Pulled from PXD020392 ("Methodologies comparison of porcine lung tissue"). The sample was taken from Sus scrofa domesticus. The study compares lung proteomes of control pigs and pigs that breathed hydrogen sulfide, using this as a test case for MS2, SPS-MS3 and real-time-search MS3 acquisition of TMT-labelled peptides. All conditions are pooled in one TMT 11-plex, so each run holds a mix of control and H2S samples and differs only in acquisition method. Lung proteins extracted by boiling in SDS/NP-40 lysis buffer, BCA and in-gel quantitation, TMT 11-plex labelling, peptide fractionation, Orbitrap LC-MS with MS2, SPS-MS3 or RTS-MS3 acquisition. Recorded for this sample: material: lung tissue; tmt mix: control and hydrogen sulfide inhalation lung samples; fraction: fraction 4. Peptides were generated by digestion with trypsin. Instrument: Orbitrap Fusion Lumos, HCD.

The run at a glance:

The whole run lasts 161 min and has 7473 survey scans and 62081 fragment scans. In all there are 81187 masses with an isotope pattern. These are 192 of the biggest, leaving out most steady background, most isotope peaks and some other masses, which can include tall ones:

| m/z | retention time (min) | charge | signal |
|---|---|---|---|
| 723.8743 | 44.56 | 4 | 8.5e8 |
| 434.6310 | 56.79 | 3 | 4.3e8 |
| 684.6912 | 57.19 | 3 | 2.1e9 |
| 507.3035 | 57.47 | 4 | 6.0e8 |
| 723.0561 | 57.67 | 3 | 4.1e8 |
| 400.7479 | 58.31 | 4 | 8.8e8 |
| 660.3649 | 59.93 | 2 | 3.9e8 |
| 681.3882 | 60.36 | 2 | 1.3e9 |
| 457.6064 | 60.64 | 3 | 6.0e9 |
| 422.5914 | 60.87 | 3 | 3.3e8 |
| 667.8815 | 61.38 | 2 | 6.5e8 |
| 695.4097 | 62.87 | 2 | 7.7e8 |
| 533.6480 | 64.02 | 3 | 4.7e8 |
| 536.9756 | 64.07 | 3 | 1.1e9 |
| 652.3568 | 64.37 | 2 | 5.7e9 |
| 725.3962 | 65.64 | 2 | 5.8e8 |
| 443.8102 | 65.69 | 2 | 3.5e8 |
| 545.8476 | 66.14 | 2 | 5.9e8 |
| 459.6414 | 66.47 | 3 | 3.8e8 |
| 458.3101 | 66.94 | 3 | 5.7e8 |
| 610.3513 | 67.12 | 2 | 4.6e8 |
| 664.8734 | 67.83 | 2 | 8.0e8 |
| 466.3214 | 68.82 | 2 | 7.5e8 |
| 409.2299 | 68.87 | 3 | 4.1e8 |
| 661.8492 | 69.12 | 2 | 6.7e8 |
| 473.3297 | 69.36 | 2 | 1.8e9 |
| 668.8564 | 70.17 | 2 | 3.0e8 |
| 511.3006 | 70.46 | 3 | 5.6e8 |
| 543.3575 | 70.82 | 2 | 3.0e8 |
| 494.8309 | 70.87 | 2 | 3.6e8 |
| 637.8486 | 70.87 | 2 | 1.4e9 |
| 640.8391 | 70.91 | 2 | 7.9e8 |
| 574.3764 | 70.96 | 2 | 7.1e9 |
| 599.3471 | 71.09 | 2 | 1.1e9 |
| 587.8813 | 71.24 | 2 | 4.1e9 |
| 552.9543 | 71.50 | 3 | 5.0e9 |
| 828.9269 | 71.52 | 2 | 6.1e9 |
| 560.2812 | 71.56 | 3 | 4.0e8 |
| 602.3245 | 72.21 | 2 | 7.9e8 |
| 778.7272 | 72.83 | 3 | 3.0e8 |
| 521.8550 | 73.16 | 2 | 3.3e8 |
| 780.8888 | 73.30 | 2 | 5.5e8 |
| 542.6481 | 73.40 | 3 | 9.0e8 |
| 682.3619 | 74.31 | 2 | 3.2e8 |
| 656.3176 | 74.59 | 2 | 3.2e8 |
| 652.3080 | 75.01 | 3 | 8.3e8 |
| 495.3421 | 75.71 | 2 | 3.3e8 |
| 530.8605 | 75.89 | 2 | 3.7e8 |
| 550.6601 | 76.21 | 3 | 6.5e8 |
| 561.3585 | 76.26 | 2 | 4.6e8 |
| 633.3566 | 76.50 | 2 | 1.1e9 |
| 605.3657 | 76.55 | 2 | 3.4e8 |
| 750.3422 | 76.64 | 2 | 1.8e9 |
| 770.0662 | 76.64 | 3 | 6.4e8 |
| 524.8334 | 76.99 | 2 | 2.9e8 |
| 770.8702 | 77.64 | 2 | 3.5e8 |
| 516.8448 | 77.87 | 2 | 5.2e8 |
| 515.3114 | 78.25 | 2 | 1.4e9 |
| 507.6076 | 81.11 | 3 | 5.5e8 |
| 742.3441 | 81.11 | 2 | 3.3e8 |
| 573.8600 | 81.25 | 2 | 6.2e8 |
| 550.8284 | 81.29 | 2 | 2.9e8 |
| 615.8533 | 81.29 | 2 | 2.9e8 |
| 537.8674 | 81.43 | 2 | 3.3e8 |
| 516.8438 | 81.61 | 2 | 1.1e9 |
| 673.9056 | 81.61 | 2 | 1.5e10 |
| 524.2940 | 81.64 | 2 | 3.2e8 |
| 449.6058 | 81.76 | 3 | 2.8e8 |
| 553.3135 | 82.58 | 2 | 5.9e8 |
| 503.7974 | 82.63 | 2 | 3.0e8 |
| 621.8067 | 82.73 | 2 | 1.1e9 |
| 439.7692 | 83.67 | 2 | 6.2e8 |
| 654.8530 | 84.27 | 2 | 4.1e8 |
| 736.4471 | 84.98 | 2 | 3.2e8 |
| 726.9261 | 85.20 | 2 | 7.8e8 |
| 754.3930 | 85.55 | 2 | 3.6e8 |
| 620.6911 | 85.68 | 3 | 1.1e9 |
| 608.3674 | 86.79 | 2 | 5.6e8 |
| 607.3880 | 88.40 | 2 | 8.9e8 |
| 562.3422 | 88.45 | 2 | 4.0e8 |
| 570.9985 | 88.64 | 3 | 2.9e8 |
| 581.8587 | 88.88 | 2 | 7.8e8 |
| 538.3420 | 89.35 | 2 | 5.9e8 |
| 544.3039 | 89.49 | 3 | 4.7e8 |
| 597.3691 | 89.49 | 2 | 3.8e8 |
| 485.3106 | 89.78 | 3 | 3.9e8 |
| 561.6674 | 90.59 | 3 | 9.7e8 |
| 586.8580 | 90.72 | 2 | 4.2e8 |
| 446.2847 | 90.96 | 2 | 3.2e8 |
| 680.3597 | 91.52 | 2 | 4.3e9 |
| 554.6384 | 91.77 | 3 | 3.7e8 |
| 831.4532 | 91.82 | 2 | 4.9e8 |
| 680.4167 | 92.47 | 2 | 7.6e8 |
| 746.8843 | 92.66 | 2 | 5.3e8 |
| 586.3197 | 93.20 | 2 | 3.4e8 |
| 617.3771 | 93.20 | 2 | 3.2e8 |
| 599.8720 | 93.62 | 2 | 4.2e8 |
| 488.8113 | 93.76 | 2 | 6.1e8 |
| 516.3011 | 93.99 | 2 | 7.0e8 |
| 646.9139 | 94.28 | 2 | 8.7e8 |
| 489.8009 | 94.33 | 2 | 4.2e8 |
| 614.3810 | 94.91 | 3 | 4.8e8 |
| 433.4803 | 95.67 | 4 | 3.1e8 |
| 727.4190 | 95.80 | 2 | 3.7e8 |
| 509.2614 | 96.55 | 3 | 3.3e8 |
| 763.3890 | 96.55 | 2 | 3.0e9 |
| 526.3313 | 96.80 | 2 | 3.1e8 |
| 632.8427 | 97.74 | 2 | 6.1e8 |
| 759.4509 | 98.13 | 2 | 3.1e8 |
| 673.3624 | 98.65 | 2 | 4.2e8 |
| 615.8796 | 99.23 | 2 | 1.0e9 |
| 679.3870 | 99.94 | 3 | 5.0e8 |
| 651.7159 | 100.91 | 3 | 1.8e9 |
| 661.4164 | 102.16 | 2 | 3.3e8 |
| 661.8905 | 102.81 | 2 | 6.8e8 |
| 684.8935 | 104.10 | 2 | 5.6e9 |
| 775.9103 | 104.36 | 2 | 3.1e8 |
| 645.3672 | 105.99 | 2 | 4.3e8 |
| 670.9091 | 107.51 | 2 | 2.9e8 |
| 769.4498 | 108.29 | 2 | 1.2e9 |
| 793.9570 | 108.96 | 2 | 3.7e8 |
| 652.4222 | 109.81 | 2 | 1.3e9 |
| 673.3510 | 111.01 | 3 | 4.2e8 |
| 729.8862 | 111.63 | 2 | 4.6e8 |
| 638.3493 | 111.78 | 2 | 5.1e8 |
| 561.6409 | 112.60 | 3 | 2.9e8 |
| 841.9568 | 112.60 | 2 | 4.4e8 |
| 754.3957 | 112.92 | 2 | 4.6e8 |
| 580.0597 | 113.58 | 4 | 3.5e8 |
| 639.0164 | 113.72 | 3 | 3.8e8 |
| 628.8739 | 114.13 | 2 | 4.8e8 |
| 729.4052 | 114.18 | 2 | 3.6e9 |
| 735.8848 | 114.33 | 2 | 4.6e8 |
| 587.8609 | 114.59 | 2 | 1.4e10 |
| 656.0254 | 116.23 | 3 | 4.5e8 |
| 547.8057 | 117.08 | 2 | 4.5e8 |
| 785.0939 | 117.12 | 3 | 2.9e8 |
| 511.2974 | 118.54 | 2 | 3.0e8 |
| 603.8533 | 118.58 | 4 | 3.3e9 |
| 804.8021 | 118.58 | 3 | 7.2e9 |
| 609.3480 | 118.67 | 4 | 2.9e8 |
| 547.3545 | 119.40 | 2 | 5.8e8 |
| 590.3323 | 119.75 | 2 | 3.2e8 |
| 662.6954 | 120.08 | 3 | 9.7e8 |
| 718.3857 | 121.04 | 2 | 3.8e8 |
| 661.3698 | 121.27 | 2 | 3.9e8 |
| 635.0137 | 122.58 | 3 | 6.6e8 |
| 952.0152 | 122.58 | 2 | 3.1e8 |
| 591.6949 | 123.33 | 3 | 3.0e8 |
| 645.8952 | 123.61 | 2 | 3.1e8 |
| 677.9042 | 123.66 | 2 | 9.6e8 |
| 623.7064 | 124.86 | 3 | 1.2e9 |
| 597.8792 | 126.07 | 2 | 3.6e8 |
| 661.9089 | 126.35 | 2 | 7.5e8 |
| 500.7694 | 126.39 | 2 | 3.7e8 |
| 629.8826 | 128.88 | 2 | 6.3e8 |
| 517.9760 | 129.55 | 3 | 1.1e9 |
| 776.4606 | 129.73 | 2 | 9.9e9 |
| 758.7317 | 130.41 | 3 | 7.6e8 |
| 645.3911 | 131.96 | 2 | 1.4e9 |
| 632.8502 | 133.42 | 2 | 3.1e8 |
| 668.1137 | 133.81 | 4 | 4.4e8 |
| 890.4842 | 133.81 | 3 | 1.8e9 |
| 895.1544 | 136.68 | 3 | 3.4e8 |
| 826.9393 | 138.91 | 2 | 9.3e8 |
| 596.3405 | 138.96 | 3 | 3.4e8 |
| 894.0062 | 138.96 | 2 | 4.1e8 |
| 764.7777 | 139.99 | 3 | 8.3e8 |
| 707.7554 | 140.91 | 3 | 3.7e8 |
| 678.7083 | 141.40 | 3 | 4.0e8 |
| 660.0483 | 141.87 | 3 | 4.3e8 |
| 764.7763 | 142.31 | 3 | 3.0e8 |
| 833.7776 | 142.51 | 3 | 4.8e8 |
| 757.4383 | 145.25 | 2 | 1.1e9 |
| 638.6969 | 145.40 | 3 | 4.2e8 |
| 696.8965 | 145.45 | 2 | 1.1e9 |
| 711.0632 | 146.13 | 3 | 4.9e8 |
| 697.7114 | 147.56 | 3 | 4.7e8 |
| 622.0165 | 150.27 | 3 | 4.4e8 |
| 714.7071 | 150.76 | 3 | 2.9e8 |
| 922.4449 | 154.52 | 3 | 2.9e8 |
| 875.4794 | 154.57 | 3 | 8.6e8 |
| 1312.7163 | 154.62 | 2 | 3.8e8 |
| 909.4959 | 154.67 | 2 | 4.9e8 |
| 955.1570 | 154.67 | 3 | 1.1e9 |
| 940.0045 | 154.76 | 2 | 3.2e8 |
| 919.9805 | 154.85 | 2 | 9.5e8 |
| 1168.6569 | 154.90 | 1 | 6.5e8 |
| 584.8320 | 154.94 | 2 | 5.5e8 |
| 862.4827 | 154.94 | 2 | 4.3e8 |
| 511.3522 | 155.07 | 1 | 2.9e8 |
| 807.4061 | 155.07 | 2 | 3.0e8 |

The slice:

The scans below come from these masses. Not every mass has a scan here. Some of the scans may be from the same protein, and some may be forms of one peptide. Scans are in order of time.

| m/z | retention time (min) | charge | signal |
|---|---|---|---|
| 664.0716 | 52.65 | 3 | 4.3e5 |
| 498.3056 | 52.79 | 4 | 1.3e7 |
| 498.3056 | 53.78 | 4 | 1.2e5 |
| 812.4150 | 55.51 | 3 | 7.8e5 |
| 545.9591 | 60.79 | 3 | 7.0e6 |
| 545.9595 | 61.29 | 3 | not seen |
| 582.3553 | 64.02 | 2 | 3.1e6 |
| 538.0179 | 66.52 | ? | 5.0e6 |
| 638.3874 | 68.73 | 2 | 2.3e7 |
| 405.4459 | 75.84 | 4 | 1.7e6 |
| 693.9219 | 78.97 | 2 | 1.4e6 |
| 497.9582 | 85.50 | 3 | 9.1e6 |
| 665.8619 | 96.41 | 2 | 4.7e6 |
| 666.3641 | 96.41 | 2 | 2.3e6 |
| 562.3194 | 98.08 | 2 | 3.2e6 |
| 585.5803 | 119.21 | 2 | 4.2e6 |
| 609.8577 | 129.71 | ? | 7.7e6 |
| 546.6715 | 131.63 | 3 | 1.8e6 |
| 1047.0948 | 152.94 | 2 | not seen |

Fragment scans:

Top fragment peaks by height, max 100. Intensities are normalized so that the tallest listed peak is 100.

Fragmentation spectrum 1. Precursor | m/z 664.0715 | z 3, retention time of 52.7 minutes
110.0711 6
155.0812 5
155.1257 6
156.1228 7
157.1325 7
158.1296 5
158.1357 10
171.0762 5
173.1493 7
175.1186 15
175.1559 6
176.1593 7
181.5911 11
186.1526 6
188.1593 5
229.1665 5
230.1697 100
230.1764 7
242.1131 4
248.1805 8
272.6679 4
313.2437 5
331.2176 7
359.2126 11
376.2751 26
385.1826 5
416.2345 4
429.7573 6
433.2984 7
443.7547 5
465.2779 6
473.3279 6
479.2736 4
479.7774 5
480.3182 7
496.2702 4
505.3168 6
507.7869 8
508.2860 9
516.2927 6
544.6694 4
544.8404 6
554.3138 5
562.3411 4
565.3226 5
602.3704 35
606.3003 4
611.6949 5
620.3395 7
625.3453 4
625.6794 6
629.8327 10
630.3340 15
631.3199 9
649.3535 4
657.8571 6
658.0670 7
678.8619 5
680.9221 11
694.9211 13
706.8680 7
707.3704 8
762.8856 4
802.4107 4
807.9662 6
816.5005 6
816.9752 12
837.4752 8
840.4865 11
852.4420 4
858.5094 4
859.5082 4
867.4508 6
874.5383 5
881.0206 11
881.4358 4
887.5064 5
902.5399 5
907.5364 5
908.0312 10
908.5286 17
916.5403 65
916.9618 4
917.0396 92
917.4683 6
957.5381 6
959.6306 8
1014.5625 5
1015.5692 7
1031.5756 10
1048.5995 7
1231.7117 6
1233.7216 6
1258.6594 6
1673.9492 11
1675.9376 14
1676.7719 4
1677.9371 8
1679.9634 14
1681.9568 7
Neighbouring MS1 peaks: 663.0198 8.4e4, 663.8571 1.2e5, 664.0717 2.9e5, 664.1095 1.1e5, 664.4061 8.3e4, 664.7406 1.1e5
Top hit: (+229.16)-EGK(+229.16)EEK(+229.16)PEK(+229.16) (99%)
Protein: Brain abundant membrane attached signal protein 1 (BASP1, A0A8D0PSH7)
Assignments: 230.1697 = tag ion | 331.2176 = a1 | 359.2126 = b1 | 376.2751 = y1 | 416.2345 = b2 | 480.3182 = y4(2+) | 505.3168 = y2 | 516.2927 = b5(2+) | 544.6694 = y8(3+) | 544.8404 = y5(2+) | 602.3704 = y3 | 658.0670 = p-H2O(3+) | 694.9211 = b6(2+) | 807.9662 = b8(2+) | 816.5005 = y8(2+) | 874.5383 = a4 | 902.5399 = b4 | 959.6306 = y4 | 1031.5756 = b5

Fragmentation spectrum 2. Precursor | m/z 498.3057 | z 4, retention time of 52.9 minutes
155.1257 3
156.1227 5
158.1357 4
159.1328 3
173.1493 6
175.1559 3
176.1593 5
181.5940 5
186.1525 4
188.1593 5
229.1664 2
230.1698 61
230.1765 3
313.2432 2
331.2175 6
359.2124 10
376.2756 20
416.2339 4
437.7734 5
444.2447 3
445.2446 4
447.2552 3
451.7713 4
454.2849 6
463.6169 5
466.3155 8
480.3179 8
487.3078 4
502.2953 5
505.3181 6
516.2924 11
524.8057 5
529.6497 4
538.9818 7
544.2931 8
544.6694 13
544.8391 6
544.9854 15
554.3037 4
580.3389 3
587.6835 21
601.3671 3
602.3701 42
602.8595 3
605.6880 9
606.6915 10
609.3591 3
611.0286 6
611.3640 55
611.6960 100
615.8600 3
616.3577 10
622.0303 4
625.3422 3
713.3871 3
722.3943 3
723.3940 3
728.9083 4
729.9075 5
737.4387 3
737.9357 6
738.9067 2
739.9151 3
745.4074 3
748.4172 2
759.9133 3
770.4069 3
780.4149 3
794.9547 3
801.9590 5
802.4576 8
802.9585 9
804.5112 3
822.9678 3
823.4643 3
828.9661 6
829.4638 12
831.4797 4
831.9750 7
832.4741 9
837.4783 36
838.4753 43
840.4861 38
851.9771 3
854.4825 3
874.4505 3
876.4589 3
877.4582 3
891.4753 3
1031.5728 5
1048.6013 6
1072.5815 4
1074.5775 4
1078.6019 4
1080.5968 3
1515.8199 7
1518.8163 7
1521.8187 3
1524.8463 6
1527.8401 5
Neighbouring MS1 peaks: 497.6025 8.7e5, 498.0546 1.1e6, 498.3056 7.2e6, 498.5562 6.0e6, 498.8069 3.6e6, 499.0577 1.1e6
The same neutral mass as scan 1, at another charge and at about the same time. Shared peaks include that scan's b5, b5(2+), y1, y2, y3, y4(2+), y5(2+) and y8(3+).
Top hit: (+229.16)-EGK(+229.16)EEK(+229.16)PEK(+229.16) (99%)
Protein: Brain abundant membrane attached signal protein 1 (BASP1, A0A8D0PSH7)
Assignments: 230.1698 = tag ion | 331.2175 = a1 | 359.2124 = b1 | 376.2756 = y1 | 416.2339 = b2 | 451.7713 = b4(2+) | 463.6169 = b6(3+) | 480.3179 = y4(2+) | 487.3078 = y2-H2O | 505.3181 = y2 | 516.2924 = b5(2+) | 538.9818 = b8(3+) | 544.6694 = y8(3+) | 544.8391 = y5(2+) | 602.3701 = y3 | 609.3591 = y6(2+) | 1031.5728 = b5
Likely co-fragmented peptide: (+229.16)-GEAGPAGPAGPAGPR [z=3] - 544.2931 = b4 | 554.3037 = y6 | 625.3422 = y7 | 722.3943 = y8

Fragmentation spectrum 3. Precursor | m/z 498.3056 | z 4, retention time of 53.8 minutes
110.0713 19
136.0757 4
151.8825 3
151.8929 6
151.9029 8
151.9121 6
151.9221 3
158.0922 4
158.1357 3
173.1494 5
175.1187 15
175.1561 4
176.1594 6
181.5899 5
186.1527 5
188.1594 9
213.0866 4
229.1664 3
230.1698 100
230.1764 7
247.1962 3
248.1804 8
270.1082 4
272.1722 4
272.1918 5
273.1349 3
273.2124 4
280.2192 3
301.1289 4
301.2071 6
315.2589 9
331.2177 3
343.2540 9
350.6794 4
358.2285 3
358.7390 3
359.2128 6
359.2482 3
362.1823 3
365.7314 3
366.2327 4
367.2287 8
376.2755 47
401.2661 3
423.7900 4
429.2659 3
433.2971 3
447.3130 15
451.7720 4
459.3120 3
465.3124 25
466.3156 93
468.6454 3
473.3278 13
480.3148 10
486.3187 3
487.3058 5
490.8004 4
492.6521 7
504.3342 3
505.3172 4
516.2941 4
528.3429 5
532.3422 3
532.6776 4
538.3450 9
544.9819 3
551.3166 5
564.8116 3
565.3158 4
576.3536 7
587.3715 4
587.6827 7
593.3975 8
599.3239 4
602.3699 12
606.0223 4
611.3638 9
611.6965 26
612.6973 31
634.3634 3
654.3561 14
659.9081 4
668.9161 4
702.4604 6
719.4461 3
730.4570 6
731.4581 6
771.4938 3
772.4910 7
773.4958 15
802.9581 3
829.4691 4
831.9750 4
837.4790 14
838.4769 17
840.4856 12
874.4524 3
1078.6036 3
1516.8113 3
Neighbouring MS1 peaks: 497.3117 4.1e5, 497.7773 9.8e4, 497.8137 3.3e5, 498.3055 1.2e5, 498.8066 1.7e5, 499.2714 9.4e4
Same precursor as scan 2. The peaks in common include that scan's b1, b4(2+), b5(2+), y1, y2, y3 and y4(2+).
Top hit: (+229.16)-EGK(+229.16)EEK(+229.16)PEK(+229.16) (90%)
Protein: Brain abundant membrane attached signal protein 1 (BASP1, A0A8D0PSH7)
Assignments: 230.1698 = tag ion | 331.2177 = a1 | 359.2128 = b1 | 359.2482 = y1-NH3 | 376.2755 = y1 | 451.7720 = b4(2+) | 480.3148 = y4(2+) | 487.3058 = y2-H2O | 505.3172 = y2 | 516.2941 = b5(2+) | 602.3699 = y3 | 773.4958 = b3

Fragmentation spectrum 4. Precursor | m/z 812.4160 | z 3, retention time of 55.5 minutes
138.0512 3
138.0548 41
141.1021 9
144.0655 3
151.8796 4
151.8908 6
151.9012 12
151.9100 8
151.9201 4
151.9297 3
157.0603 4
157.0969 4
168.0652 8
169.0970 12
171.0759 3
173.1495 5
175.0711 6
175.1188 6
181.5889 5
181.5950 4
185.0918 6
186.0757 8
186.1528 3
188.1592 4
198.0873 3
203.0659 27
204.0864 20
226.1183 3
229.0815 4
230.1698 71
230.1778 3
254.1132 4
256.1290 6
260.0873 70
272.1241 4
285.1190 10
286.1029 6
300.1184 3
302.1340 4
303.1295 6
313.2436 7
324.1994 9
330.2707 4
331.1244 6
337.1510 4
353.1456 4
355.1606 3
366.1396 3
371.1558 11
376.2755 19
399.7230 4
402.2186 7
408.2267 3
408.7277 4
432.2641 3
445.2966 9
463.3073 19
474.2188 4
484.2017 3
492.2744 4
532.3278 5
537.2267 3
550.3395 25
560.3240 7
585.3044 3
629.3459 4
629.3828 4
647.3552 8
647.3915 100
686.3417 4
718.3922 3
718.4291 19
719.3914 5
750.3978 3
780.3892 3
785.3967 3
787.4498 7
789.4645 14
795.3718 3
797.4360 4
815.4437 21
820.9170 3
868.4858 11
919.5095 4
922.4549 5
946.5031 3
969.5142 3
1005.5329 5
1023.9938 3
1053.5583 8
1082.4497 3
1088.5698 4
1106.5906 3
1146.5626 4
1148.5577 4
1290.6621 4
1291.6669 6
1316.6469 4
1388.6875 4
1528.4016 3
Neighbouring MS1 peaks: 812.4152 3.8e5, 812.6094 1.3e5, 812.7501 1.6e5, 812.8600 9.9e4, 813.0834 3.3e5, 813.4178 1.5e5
Top hit: SDGAPASDSK(+229.16)PSSTEAAPSSK(+229.16) (99%)
Protein: Brain abundant membrane attached signal protein 1 (BASP1, A0A8D0PSH7)
Assignments: 175.0711 = a2 | 203.0659 = b2 | 226.1183 = internal GAP | 230.1698 = tag ion | 254.1132 = internal PSS-H2O | 256.1290 = internal PAS | 260.0873 = b3 | 272.1241 = internal PSS | 302.1340 = internal TEA | 303.1295 = a4 | 324.1994 = y4(2+) | 331.1244 = b4 | 371.1558 = internal PASD | 376.2755 = y1 | 445.2966 = y2-H2O | 463.3073 = y2 | 532.3278 = y3-H2O | 550.3395 = y3 | 560.3240 = internal DSK(+229.16) | 629.3828 = y4-H2O | 647.3552 = internal SDSK(+229.16) | 647.3915 = y4 | 718.4291 = y5 | 789.4645 = y6 | 815.4437 = internal PASDSK(+229.16) | 1088.5698 = y18(2+) | 1106.5906 = y9 | 1290.6621 = y11 | 1291.6669 = y11 iso1

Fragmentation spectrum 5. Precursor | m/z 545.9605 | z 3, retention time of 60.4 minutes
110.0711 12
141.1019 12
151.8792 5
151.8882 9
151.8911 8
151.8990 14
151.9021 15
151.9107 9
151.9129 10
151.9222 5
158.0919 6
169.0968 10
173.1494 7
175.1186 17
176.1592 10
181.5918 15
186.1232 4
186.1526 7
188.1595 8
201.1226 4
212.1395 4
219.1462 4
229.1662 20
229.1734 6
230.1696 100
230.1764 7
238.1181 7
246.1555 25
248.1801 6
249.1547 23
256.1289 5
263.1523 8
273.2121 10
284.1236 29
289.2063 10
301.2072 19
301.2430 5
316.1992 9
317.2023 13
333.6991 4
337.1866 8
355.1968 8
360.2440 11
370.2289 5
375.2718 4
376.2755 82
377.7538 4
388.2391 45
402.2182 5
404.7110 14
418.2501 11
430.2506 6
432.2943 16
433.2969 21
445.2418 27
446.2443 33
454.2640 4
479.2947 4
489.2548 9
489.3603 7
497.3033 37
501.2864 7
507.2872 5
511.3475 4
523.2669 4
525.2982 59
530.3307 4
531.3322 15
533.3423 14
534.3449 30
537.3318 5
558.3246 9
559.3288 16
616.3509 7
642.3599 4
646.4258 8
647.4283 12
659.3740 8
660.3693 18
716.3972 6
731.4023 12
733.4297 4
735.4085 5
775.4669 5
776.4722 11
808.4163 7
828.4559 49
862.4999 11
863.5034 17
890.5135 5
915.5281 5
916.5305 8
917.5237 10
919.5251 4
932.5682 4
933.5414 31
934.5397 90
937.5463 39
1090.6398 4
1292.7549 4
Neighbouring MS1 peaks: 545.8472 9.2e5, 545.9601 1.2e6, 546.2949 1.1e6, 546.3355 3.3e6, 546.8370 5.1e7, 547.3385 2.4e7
Top hit: (+229.16)-ASHPADPASVVEAR (99%)
Protein: Dipeptidyl peptidase 2 (A0A8D0MWR2)
Assignments: 110.0711 = immonium H | 158.0919 = y1-NH3 | 175.1186 = y1 | 230.1696 = tag ion | 238.1181 = internal PAS-H2O | 246.1555 = y2 | 256.1289 = internal PAS | 263.1523 = b3(2+) | 273.2121 = a1 | 284.1236 = internal PAD | 301.2072 = b1 | 355.1968 = internal PASV | 360.2440 = a2 | 370.2289 = b2-H2O | 388.2391 = b2 | 404.7110 = b6(2+) | 454.2640 = internal PASVV | 497.3033 = a3 | 507.2872 = b3-H2O | 523.2669 = b9-H2O(2+) | 525.2982 = b3 | 642.3599 = y6-H2O | 660.3693 = y6 | 731.4023 = y7 | 808.4163 = b6 | 828.4559 = y8

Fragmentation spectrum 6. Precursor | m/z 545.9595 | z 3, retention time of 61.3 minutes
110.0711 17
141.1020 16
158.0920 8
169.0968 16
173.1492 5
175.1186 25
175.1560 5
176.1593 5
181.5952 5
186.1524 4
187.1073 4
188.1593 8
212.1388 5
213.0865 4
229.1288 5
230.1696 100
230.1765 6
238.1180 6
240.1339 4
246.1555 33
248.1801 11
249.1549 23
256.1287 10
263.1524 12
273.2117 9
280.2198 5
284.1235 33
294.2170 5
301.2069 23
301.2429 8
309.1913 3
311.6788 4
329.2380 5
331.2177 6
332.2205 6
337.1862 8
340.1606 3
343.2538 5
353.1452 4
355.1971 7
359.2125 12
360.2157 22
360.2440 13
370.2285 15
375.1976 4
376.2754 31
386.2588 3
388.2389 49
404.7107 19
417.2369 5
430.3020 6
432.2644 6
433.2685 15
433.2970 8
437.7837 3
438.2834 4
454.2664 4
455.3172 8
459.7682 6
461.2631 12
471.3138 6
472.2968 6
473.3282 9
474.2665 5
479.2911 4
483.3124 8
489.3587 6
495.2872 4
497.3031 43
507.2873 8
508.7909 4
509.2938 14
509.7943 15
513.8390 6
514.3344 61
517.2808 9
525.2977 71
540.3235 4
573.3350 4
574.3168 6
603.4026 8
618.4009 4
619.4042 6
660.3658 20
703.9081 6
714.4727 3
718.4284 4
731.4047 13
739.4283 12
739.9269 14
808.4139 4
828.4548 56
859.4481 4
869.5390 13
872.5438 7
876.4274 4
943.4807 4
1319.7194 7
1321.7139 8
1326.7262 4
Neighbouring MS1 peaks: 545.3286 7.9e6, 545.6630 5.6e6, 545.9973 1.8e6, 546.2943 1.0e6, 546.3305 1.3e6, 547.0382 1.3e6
The same precursor as scan 5. The peaks in common include that scan's b3(2+), b6, b6(2+), y1, y2, y6, y7 and y8.
Top hit: (+229.16)-ASHPADPASVVEAR (99%)
Protein: Dipeptidyl peptidase 2 (A0A8D0MWR2)
Assignments: 110.0711 = immonium H | 158.0920 = y1-NH3 | 175.1186 = y1 | 229.1288 = y2-NH3 | 230.1696 = tag ion | 238.1180 = internal PAS-H2O | 246.1555 = y2 | 256.1287 = internal PAS | 263.1524 = b3(2+) | 273.2117 = a1 | 284.1235 = internal PAD | 301.2069 = b1 | 311.6788 = b4(2+) | 355.1971 = internal PASV | 360.2440 = a2 | 370.2285 = b2-H2O | 375.1976 = y3 | 388.2389 = b2 | 404.7107 = b6(2+) | 454.2664 = internal PASVV | 474.2665 = y4 | 497.3031 = a3 | 507.2873 = b3-H2O | 525.2977 = b3 | 573.3350 = y5 | 660.3658 = y6 | 731.4047 = y7 | 808.4139 = b6 | 828.4548 = y8 | 943.4807 = y9

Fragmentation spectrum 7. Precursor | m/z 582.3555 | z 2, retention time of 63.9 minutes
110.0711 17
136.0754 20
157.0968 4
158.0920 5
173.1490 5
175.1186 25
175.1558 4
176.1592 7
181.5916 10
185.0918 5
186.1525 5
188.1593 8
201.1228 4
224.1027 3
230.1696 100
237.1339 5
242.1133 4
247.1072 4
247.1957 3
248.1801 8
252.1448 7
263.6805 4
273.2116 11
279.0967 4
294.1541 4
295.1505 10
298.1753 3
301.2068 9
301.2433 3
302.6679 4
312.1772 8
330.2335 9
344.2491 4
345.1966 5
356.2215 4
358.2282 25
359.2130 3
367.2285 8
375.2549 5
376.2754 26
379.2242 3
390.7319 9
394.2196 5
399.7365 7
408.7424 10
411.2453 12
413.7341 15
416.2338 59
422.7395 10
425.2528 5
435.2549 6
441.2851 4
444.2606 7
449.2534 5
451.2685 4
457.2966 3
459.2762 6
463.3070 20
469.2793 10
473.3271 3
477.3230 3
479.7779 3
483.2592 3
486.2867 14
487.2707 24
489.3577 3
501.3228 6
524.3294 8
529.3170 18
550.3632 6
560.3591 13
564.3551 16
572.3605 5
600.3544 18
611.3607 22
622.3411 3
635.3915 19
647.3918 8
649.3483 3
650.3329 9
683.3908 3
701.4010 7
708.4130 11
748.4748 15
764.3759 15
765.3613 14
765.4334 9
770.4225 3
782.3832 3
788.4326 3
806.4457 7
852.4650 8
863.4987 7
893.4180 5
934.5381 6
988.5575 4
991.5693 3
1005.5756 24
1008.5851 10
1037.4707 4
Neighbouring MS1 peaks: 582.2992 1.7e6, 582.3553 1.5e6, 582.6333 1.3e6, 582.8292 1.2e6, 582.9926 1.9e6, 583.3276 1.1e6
Top hit: (+229.16)-ADIATSK(+229.16) (99%)
Protein: Wings apart-like protein homolog (WAPL, A0A4X1VJX5)
Assignments: 230.1696 = tag ion | 273.2116 = a1 | 301.2068 = b1 | 376.2754 = y1 | 416.2338 = b2 | 463.3070 = y2 | 501.3228 = a3 | 529.3170 = b3 | 564.3551 = y3 | 572.3605 = a4 | 600.3544 = b4 | 635.3915 = y4 | 683.3908 = b5-H2O | 701.4010 = b5 | 748.4748 = y5 | 770.4225 = b6-H2O | 788.4326 = b6 | 863.4987 = y6

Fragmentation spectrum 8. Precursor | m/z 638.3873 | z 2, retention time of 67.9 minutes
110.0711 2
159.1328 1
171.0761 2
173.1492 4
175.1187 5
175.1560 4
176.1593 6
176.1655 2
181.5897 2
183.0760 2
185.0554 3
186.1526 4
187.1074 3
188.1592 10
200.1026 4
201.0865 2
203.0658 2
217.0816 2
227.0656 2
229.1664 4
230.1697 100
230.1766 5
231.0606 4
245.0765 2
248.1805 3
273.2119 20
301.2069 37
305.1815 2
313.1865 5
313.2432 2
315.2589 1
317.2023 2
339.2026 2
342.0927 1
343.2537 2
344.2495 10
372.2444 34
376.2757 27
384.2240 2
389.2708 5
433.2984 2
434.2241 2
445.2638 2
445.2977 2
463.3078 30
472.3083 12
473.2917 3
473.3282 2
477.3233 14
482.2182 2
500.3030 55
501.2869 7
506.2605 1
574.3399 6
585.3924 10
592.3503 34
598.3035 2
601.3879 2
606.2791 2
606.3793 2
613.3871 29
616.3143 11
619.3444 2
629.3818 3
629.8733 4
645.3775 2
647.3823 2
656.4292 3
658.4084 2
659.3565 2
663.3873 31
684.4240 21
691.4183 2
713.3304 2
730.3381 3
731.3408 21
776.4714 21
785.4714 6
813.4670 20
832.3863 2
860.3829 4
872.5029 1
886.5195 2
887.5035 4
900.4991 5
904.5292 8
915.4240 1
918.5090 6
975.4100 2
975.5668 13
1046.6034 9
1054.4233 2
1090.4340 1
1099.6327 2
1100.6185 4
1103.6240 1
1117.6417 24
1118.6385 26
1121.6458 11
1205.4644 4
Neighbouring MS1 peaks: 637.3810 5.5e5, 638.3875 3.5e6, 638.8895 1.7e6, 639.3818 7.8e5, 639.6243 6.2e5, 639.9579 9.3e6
Top hit: (+229.16)-AAQLAESK(+229.16) (99%)
Protein: Wings apart-like protein homolog (WAPL, A0A4X1VJX5)
Assignments: 183.0760 = internal AE-H2O | 200.1026 = internal AQ | 201.0865 = internal AE | 217.0816 = internal ES | 230.1697 = tag ion | 273.2119 = a1 | 301.2069 = b1 | 313.1865 = internal AQL | 344.2495 = a2 | 372.2444 = b2 | 376.2757 = y1 | 384.2240 = internal AQLA | 445.2977 = y2-H2O | 463.3078 = y2 | 472.3083 = a3 | 500.3030 = b3 | 574.3399 = y3-H2O | 585.3924 = a4 | 592.3503 = y3 | 613.3871 = b4 | 629.3818 = p-H2O(2+) | 629.8733 = p-NH3(2+) | 645.3775 = y4-H2O | 656.4292 = a5 | 663.3873 = y4 | 684.4240 = b5 | 776.4714 = y5 | 785.4714 = a6 | 813.4670 = b6 | 872.5029 = a7 | 886.5195 = y6-H2O | 887.5035 = y6-NH3 | 900.4991 = b7 | 904.5292 = y6 | 975.5668 = y7

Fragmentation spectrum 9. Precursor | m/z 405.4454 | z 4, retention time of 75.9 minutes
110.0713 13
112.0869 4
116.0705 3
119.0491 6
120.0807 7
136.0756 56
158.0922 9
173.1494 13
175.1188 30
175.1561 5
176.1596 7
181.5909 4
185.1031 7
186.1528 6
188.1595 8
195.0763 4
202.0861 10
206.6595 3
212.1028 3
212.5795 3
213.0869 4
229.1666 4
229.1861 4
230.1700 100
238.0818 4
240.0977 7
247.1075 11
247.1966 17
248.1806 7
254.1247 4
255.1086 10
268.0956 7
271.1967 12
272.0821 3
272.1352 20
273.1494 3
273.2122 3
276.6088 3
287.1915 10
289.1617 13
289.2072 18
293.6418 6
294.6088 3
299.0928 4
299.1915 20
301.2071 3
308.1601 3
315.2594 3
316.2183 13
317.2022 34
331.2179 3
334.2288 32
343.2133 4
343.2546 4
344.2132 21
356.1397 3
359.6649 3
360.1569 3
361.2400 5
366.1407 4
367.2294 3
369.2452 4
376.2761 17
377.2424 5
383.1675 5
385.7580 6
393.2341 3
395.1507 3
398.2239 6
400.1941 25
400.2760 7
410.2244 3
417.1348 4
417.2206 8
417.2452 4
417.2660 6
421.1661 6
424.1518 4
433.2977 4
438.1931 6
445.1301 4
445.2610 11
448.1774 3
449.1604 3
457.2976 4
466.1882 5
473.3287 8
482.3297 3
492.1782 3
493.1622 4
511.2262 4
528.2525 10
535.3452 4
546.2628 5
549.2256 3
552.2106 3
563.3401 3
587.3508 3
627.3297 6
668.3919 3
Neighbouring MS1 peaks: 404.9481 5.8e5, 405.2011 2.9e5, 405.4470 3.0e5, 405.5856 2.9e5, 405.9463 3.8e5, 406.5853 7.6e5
Top hit: not identified

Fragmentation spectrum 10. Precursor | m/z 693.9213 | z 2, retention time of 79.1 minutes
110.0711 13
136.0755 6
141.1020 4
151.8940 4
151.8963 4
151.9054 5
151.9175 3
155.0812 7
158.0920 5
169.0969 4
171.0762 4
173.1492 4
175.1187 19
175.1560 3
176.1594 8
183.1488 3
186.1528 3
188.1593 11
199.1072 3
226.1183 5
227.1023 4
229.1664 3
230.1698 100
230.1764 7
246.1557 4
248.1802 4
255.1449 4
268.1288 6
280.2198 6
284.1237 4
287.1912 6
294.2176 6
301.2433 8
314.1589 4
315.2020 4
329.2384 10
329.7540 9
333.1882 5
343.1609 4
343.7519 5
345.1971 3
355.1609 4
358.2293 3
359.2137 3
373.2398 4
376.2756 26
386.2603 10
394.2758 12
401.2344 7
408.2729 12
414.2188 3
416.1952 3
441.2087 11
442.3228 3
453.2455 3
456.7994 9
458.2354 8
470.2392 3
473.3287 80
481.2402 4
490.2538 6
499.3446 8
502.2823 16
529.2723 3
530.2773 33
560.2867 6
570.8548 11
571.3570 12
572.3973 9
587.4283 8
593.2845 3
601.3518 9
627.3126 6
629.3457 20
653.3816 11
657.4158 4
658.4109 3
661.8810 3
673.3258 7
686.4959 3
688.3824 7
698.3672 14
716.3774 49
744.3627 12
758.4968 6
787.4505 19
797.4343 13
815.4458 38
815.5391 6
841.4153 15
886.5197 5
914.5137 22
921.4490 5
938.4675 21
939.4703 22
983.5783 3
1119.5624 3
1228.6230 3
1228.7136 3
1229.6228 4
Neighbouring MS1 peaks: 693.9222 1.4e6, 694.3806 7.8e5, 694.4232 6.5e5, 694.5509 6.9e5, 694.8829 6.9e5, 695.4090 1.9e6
Top hit: (+229.16)-GNEVSVVPK(+229.16) (99%)
Protein: Zinc finger FYVE domain-containing protein 1 (ZFYVE1, A0A8D0TZG6)
Assignments: 230.1698 = tag ion | 287.1912 = b1 | 343.1609 = internal NEV | 373.2398 = a2 | 376.2756 = y1 | 401.2344 = b2 | 473.3287 = y2 | 502.2823 = a3 | 530.2773 = b3 | 572.3973 = y3 | 601.3518 = a4 | 629.3457 = b4 | 688.3824 = a5 | 698.3672 = b5-H2O | 716.3774 = b5 | 758.4968 = y5 | 787.4505 = a6 | 797.4343 = b6-H2O | 815.4458 = b6 | 886.5197 = a7 | 914.5137 = b7

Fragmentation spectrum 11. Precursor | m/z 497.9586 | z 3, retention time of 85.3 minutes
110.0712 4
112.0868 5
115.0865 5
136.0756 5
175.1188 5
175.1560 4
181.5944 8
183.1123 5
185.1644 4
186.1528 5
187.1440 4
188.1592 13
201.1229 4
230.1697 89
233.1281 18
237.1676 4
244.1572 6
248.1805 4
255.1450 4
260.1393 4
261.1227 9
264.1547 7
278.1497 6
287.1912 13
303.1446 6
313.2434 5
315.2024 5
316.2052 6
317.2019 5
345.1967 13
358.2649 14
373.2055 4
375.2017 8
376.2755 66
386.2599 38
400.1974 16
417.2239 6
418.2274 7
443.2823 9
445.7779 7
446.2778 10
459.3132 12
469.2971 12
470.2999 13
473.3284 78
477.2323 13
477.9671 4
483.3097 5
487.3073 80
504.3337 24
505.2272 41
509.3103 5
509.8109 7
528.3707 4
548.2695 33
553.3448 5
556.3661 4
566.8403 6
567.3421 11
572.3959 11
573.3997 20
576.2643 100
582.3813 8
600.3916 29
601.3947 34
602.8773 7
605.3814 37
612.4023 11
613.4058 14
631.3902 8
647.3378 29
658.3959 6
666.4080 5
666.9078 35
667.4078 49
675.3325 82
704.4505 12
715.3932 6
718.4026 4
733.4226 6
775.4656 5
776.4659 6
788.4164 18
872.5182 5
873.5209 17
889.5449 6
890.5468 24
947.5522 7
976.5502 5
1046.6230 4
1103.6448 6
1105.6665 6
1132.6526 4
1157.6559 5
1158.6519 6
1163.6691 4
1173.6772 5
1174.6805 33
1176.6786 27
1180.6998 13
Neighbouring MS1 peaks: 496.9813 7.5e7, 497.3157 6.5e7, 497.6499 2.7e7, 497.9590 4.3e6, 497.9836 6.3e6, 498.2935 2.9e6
Top hit: (+229.16)-DC(+57.02)AVIVTQK(+229.16) (99%)
Protein: Mitochondrial ribonuclease P catalytic subunit (PSMA6, A0A8D1B2F1)
Assignments: 230.1697 = tag ion | 244.1572 = y2-NH3(2+) | 317.2019 = a1 | 345.1967 = b1 | 358.2649 = y1-H2O | 376.2755 = y1 | 477.2323 = a2 | 487.3073 = y2-NH3 | 504.3337 = y2 | 505.2272 = b2 | 548.2695 = a3 | 576.2643 = b3 | 605.3814 = y3 | 647.3378 = a4 | 675.3325 = b4 | 704.4505 = y4 | 788.4164 = b5

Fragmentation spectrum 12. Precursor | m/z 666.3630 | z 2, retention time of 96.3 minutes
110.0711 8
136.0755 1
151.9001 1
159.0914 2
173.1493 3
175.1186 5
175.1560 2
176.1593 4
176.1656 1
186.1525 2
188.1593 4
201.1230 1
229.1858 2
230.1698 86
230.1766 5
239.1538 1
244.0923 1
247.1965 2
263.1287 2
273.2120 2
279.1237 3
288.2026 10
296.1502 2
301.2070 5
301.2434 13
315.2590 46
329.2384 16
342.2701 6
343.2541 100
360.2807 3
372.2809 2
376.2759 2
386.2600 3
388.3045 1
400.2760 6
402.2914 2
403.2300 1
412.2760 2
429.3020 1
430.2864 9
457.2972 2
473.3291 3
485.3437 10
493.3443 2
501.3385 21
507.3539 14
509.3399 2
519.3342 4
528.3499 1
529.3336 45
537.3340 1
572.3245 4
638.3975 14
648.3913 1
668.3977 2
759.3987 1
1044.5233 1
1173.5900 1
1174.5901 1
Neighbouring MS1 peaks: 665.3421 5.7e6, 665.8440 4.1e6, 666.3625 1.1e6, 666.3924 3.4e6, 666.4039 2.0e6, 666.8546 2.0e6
Top hit: (+229.16)-VGADLQDDIR picked at isotope +1 (85%)
Protein: L-fuconate dehydratase (A0A8D0X955)
Assignments: 175.1186 = y1 | 230.1698 = tag ion | 288.2026 = y2 | 301.2434 = a1 | 329.2384 = b1 | 386.2600 = b2 | 403.2300 = y3 | 429.3020 = a3 | 457.2972 = b3 | 572.3245 = b4 | 759.3987 = y6

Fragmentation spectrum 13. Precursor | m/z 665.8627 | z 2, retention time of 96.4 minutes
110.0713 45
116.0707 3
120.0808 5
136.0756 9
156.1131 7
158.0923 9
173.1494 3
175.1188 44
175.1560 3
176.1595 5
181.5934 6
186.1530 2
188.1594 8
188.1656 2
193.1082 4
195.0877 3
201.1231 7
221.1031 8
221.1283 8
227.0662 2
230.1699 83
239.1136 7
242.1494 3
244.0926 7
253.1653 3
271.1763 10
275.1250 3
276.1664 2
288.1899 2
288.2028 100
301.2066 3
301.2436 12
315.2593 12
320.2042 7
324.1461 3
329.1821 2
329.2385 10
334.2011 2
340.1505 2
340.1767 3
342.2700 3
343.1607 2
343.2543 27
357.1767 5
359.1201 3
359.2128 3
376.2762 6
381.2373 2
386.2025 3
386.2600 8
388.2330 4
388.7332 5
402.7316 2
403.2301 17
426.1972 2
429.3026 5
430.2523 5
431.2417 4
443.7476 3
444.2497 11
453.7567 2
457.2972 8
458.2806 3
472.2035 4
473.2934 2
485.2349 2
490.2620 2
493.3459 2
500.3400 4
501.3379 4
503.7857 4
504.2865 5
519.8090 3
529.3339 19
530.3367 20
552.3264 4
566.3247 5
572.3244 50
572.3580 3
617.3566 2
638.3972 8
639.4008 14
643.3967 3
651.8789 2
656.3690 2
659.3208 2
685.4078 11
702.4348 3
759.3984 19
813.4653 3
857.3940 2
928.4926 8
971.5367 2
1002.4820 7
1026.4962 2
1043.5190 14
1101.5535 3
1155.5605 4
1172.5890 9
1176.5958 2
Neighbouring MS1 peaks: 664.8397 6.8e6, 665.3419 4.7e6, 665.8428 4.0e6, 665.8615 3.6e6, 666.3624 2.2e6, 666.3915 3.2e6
Top hit: (+229.16)-VGADLQDDIR (99%)
Protein: L-fuconate dehydratase (A0A8D0X955)
Assignments: 158.0923 = y1-NH3 | 175.1188 = y1 | 230.1699 = tag ion | 242.1494 = internal LQ | 244.0926 = internal QD | 271.1763 = y2-NH3 | 288.2028 = y2 | 301.2436 = a1 | 329.2385 = b1 | 357.1767 = internal DLQ | 359.1201 = internal QDD | 386.2025 = y3-NH3 | 386.2600 = b2 | 403.2301 = y3 | 429.3026 = a3 | 457.2972 = b3 | 472.2035 = internal DLQD | 572.3244 = b4 | 685.4078 = b5 | 759.3984 = y6 | 813.4653 = b6 | 857.3940 = y7-NH3 | 928.4926 = b7 | 1002.4820 = y9 | 1026.4962 = b8-NH3 | 1043.5190 = b8

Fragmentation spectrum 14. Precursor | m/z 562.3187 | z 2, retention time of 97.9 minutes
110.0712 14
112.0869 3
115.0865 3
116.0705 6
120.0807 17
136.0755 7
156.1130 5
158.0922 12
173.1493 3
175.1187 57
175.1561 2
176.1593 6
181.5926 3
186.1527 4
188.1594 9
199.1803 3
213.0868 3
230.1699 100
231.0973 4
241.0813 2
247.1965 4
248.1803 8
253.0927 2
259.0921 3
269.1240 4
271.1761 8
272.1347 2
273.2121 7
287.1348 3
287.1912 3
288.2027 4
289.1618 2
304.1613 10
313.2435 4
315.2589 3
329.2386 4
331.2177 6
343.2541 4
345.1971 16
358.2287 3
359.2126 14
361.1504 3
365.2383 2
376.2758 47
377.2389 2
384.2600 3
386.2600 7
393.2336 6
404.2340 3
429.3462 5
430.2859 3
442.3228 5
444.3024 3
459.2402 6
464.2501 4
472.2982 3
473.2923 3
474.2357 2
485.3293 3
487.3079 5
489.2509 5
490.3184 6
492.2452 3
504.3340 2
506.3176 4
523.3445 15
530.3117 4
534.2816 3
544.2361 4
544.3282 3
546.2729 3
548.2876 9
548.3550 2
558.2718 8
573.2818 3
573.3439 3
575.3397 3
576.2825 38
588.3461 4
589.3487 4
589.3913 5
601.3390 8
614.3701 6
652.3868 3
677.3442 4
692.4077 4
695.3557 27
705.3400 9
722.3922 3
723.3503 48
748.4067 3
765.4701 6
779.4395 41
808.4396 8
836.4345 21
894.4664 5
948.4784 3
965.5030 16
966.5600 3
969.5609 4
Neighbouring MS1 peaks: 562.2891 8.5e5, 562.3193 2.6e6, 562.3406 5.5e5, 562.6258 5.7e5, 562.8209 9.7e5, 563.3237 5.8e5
Top hit: (+229.16)-DSGSFLLR (99%)
Protein: Divergent protein kinase domain 2A (DIPK2A, A0A4X1T5D8)
Assignments: 112.0869 = immonium R-NH3 | 120.0807 = immonium F | 158.0922 = y1-NH3 | 175.1187 = y1 | 230.1699 = tag ion | 271.1761 = y2-NH3 | 288.2027 = y2 | 345.1971 = b1 | 384.2600 = y3-NH3 | 404.2340 = a2 | 489.2509 = b3 | 548.2876 = a4 | 548.3550 = y4 | 558.2718 = b4-H2O | 576.2825 = b4 | 692.4077 = y6 | 695.3557 = a5 | 705.3400 = b5-H2O | 723.3503 = b5 | 779.4395 = y7 | 808.4396 = a6 | 836.4345 = b6

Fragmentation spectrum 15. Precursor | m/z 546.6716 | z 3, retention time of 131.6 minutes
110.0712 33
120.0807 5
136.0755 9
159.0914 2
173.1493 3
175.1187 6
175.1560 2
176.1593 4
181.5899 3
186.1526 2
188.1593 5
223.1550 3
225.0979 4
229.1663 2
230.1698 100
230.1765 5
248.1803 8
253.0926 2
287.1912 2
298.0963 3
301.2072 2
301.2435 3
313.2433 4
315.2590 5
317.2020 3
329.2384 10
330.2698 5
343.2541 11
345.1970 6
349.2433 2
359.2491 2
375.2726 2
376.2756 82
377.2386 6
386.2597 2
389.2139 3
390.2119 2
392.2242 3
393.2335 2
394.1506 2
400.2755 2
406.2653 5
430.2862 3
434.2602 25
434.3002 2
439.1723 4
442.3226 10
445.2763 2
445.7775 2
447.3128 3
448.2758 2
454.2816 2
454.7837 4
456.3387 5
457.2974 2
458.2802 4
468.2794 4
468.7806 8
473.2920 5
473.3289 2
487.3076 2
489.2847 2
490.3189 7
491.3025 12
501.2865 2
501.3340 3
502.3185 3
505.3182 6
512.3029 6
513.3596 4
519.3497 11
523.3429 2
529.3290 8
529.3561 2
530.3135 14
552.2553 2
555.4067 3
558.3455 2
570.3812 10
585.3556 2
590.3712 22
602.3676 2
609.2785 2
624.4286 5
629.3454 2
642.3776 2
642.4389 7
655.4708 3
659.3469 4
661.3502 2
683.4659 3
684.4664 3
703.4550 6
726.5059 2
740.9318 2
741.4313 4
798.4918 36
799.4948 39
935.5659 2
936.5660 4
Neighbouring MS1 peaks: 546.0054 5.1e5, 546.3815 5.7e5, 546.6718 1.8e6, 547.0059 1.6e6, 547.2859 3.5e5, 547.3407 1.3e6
Top hit: (+229.16)-LLGGLDHIVDK(+229.16) (99%)
Protein: Wings apart-like protein homolog (WAPL, A0A4X1VJX5)
Assignments: 110.0712 = immonium H | 230.1698 = tag ion | 315.2590 = a1 | 343.2541 = b1 | 359.2491 = y1-NH3 | 376.2756 = y1 | 456.3387 = b2 | 468.2794 = b7(2+) | 473.2920 = y2-H2O | 491.3025 = y2 | 513.3596 = b3 | 570.3812 = b4 | 590.3712 = y3 | 655.4708 = a5 | 683.4659 = b5 | 703.4550 = y4 | 798.4918 = b6

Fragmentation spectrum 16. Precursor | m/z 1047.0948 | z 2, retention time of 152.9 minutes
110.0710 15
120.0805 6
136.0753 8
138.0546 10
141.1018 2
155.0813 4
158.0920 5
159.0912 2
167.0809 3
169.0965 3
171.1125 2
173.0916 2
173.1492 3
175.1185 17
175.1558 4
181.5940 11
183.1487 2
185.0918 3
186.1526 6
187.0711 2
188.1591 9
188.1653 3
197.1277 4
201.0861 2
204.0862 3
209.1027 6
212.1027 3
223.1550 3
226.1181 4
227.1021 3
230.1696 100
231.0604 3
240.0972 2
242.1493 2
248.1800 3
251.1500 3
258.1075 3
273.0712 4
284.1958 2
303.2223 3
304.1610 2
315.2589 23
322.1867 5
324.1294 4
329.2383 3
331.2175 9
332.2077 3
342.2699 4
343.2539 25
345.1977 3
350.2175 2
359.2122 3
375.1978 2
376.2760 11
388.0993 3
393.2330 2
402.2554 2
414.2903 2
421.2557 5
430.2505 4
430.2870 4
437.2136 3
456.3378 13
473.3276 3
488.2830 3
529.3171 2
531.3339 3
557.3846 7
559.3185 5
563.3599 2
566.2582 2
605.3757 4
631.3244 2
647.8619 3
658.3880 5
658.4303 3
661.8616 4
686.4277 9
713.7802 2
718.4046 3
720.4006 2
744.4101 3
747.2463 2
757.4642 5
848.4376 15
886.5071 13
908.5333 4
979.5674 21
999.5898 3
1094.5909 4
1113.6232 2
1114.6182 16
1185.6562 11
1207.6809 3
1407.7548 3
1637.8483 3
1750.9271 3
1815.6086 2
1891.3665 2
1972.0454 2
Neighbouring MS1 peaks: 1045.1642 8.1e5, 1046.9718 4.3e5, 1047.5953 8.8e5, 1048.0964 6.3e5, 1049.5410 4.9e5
Top hit: (+229.16)-ILTEAEIDAHLVALAER (99%)
Protein: Mitochondrial ribonuclease P catalytic subunit (PSMA6, A0A8D1B2F1)
Assignments: 110.0710 = immonium H | 158.0920 = y1-NH3 | 175.1185 = y1 | 230.1696 = tag ion | 284.1958 = internal LVA | 304.1610 = y2 | 315.2589 = a1 | 322.1867 = internal AHL | 324.1294 = internal DAH | 343.2539 = b1 | 350.2175 = internal HLV | 375.1978 = y3 | 421.2557 = internal AHLV | 437.2136 = internal IDAH | 456.3378 = b2 | 488.2830 = y4 | 557.3846 = b3 | 559.3185 = y5 | 658.3880 = y6 | 658.4303 = a4 | 661.8616 = b10(2+) | 686.4277 = b4 | 718.4046 = b11(2+) | 757.4642 = b5 | 886.5071 = b6 | 908.5333 = y8 | 979.5674 = y9 | 999.5898 = b7 | 1094.5909 = y10 | 1114.6182 = b8 | 1185.6562 = b9 | 1207.6809 = y11 | 1407.7548 = y13 | 1637.8483 = y15 | 1750.9271 = y16

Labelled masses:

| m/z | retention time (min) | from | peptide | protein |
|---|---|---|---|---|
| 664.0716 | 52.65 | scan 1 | (+229.16)-EGK(+229.16)EEK(+229.16)PEK(+229.16) | BASP1 |
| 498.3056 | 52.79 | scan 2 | (+229.16)-EGK(+229.16)EEK(+229.16)PEK(+229.16) | BASP1 |
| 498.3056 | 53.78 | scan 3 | (+229.16)-EGK(+229.16)EEK(+229.16)PEK(+229.16) | BASP1 |
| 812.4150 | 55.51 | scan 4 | SDGAPASDSK(+229.16)PSSTEAAPSSK(+229.16) | BASP1 |
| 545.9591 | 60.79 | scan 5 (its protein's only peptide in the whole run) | (+229.16)-ASHPADPASVVEAR | Dipeptidyl peptidase 2 (A0A8D0MWR2) (rests on one peptide) |
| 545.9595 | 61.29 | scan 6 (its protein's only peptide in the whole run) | (+229.16)-ASHPADPASVVEAR | Dipeptidyl peptidase 2 (A0A8D0MWR2) (rests on one peptide) |
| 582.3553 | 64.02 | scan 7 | (+229.16)-ADIATSK(+229.16) | WAPL |
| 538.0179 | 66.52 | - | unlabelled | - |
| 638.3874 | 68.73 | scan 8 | (+229.16)-AAQLAESK(+229.16) | WAPL |
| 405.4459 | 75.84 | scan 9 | unlabelled | - |
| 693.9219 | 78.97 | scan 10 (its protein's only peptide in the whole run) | (+229.16)-GNEVSVVPK(+229.16) | ZFYVE1 (rests on one peptide) |
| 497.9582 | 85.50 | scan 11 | (+229.16)-DC(+57.02)AVIVTQK(+229.16) | PSMA6 |
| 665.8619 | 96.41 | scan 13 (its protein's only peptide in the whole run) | (+229.16)-VGADLQDDIR | L-fuconate dehydratase (A0A8D0X955) (rests on one peptide) |
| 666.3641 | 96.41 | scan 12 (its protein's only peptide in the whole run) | (+229.16)-VGADLQDDIR picked at isotope +1 | L-fuconate dehydratase (A0A8D0X955) (rests on one peptide) |
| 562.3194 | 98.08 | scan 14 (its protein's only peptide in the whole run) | (+229.16)-DSGSFLLR | DIPK2A (rests on one peptide) |
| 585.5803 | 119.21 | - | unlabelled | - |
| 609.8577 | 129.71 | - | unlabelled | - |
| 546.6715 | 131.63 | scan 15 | (+229.16)-LLGGLDHIVDK(+229.16) | WAPL |
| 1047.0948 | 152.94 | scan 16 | (+229.16)-ILTEAEIDAHLVALAER | PSMA6 |

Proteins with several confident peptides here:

- Scans 1, 2, 3 and 4: 2 peptides of Brain abundant membrane attached signal protein 1 (BASP1, A0A8D0PSH7). These scans cover residues 53-61 and 165-185 of its 228 residues.
- Scans 7, 8 and 15: 3 peptides of Wings apart-like protein homolog (WAPL, A0A4X1VJX5). These scans cover residues 407-413, 829-839 and 1058-1065 of its 1202 residues.
- Scans 11 and 16: 2 peptides of Mitochondrial ribonuclease P catalytic subunit (PSMA6, A0A8D1B2F1). These scans cover residues 635-643 and 818-834 of its 835 residues.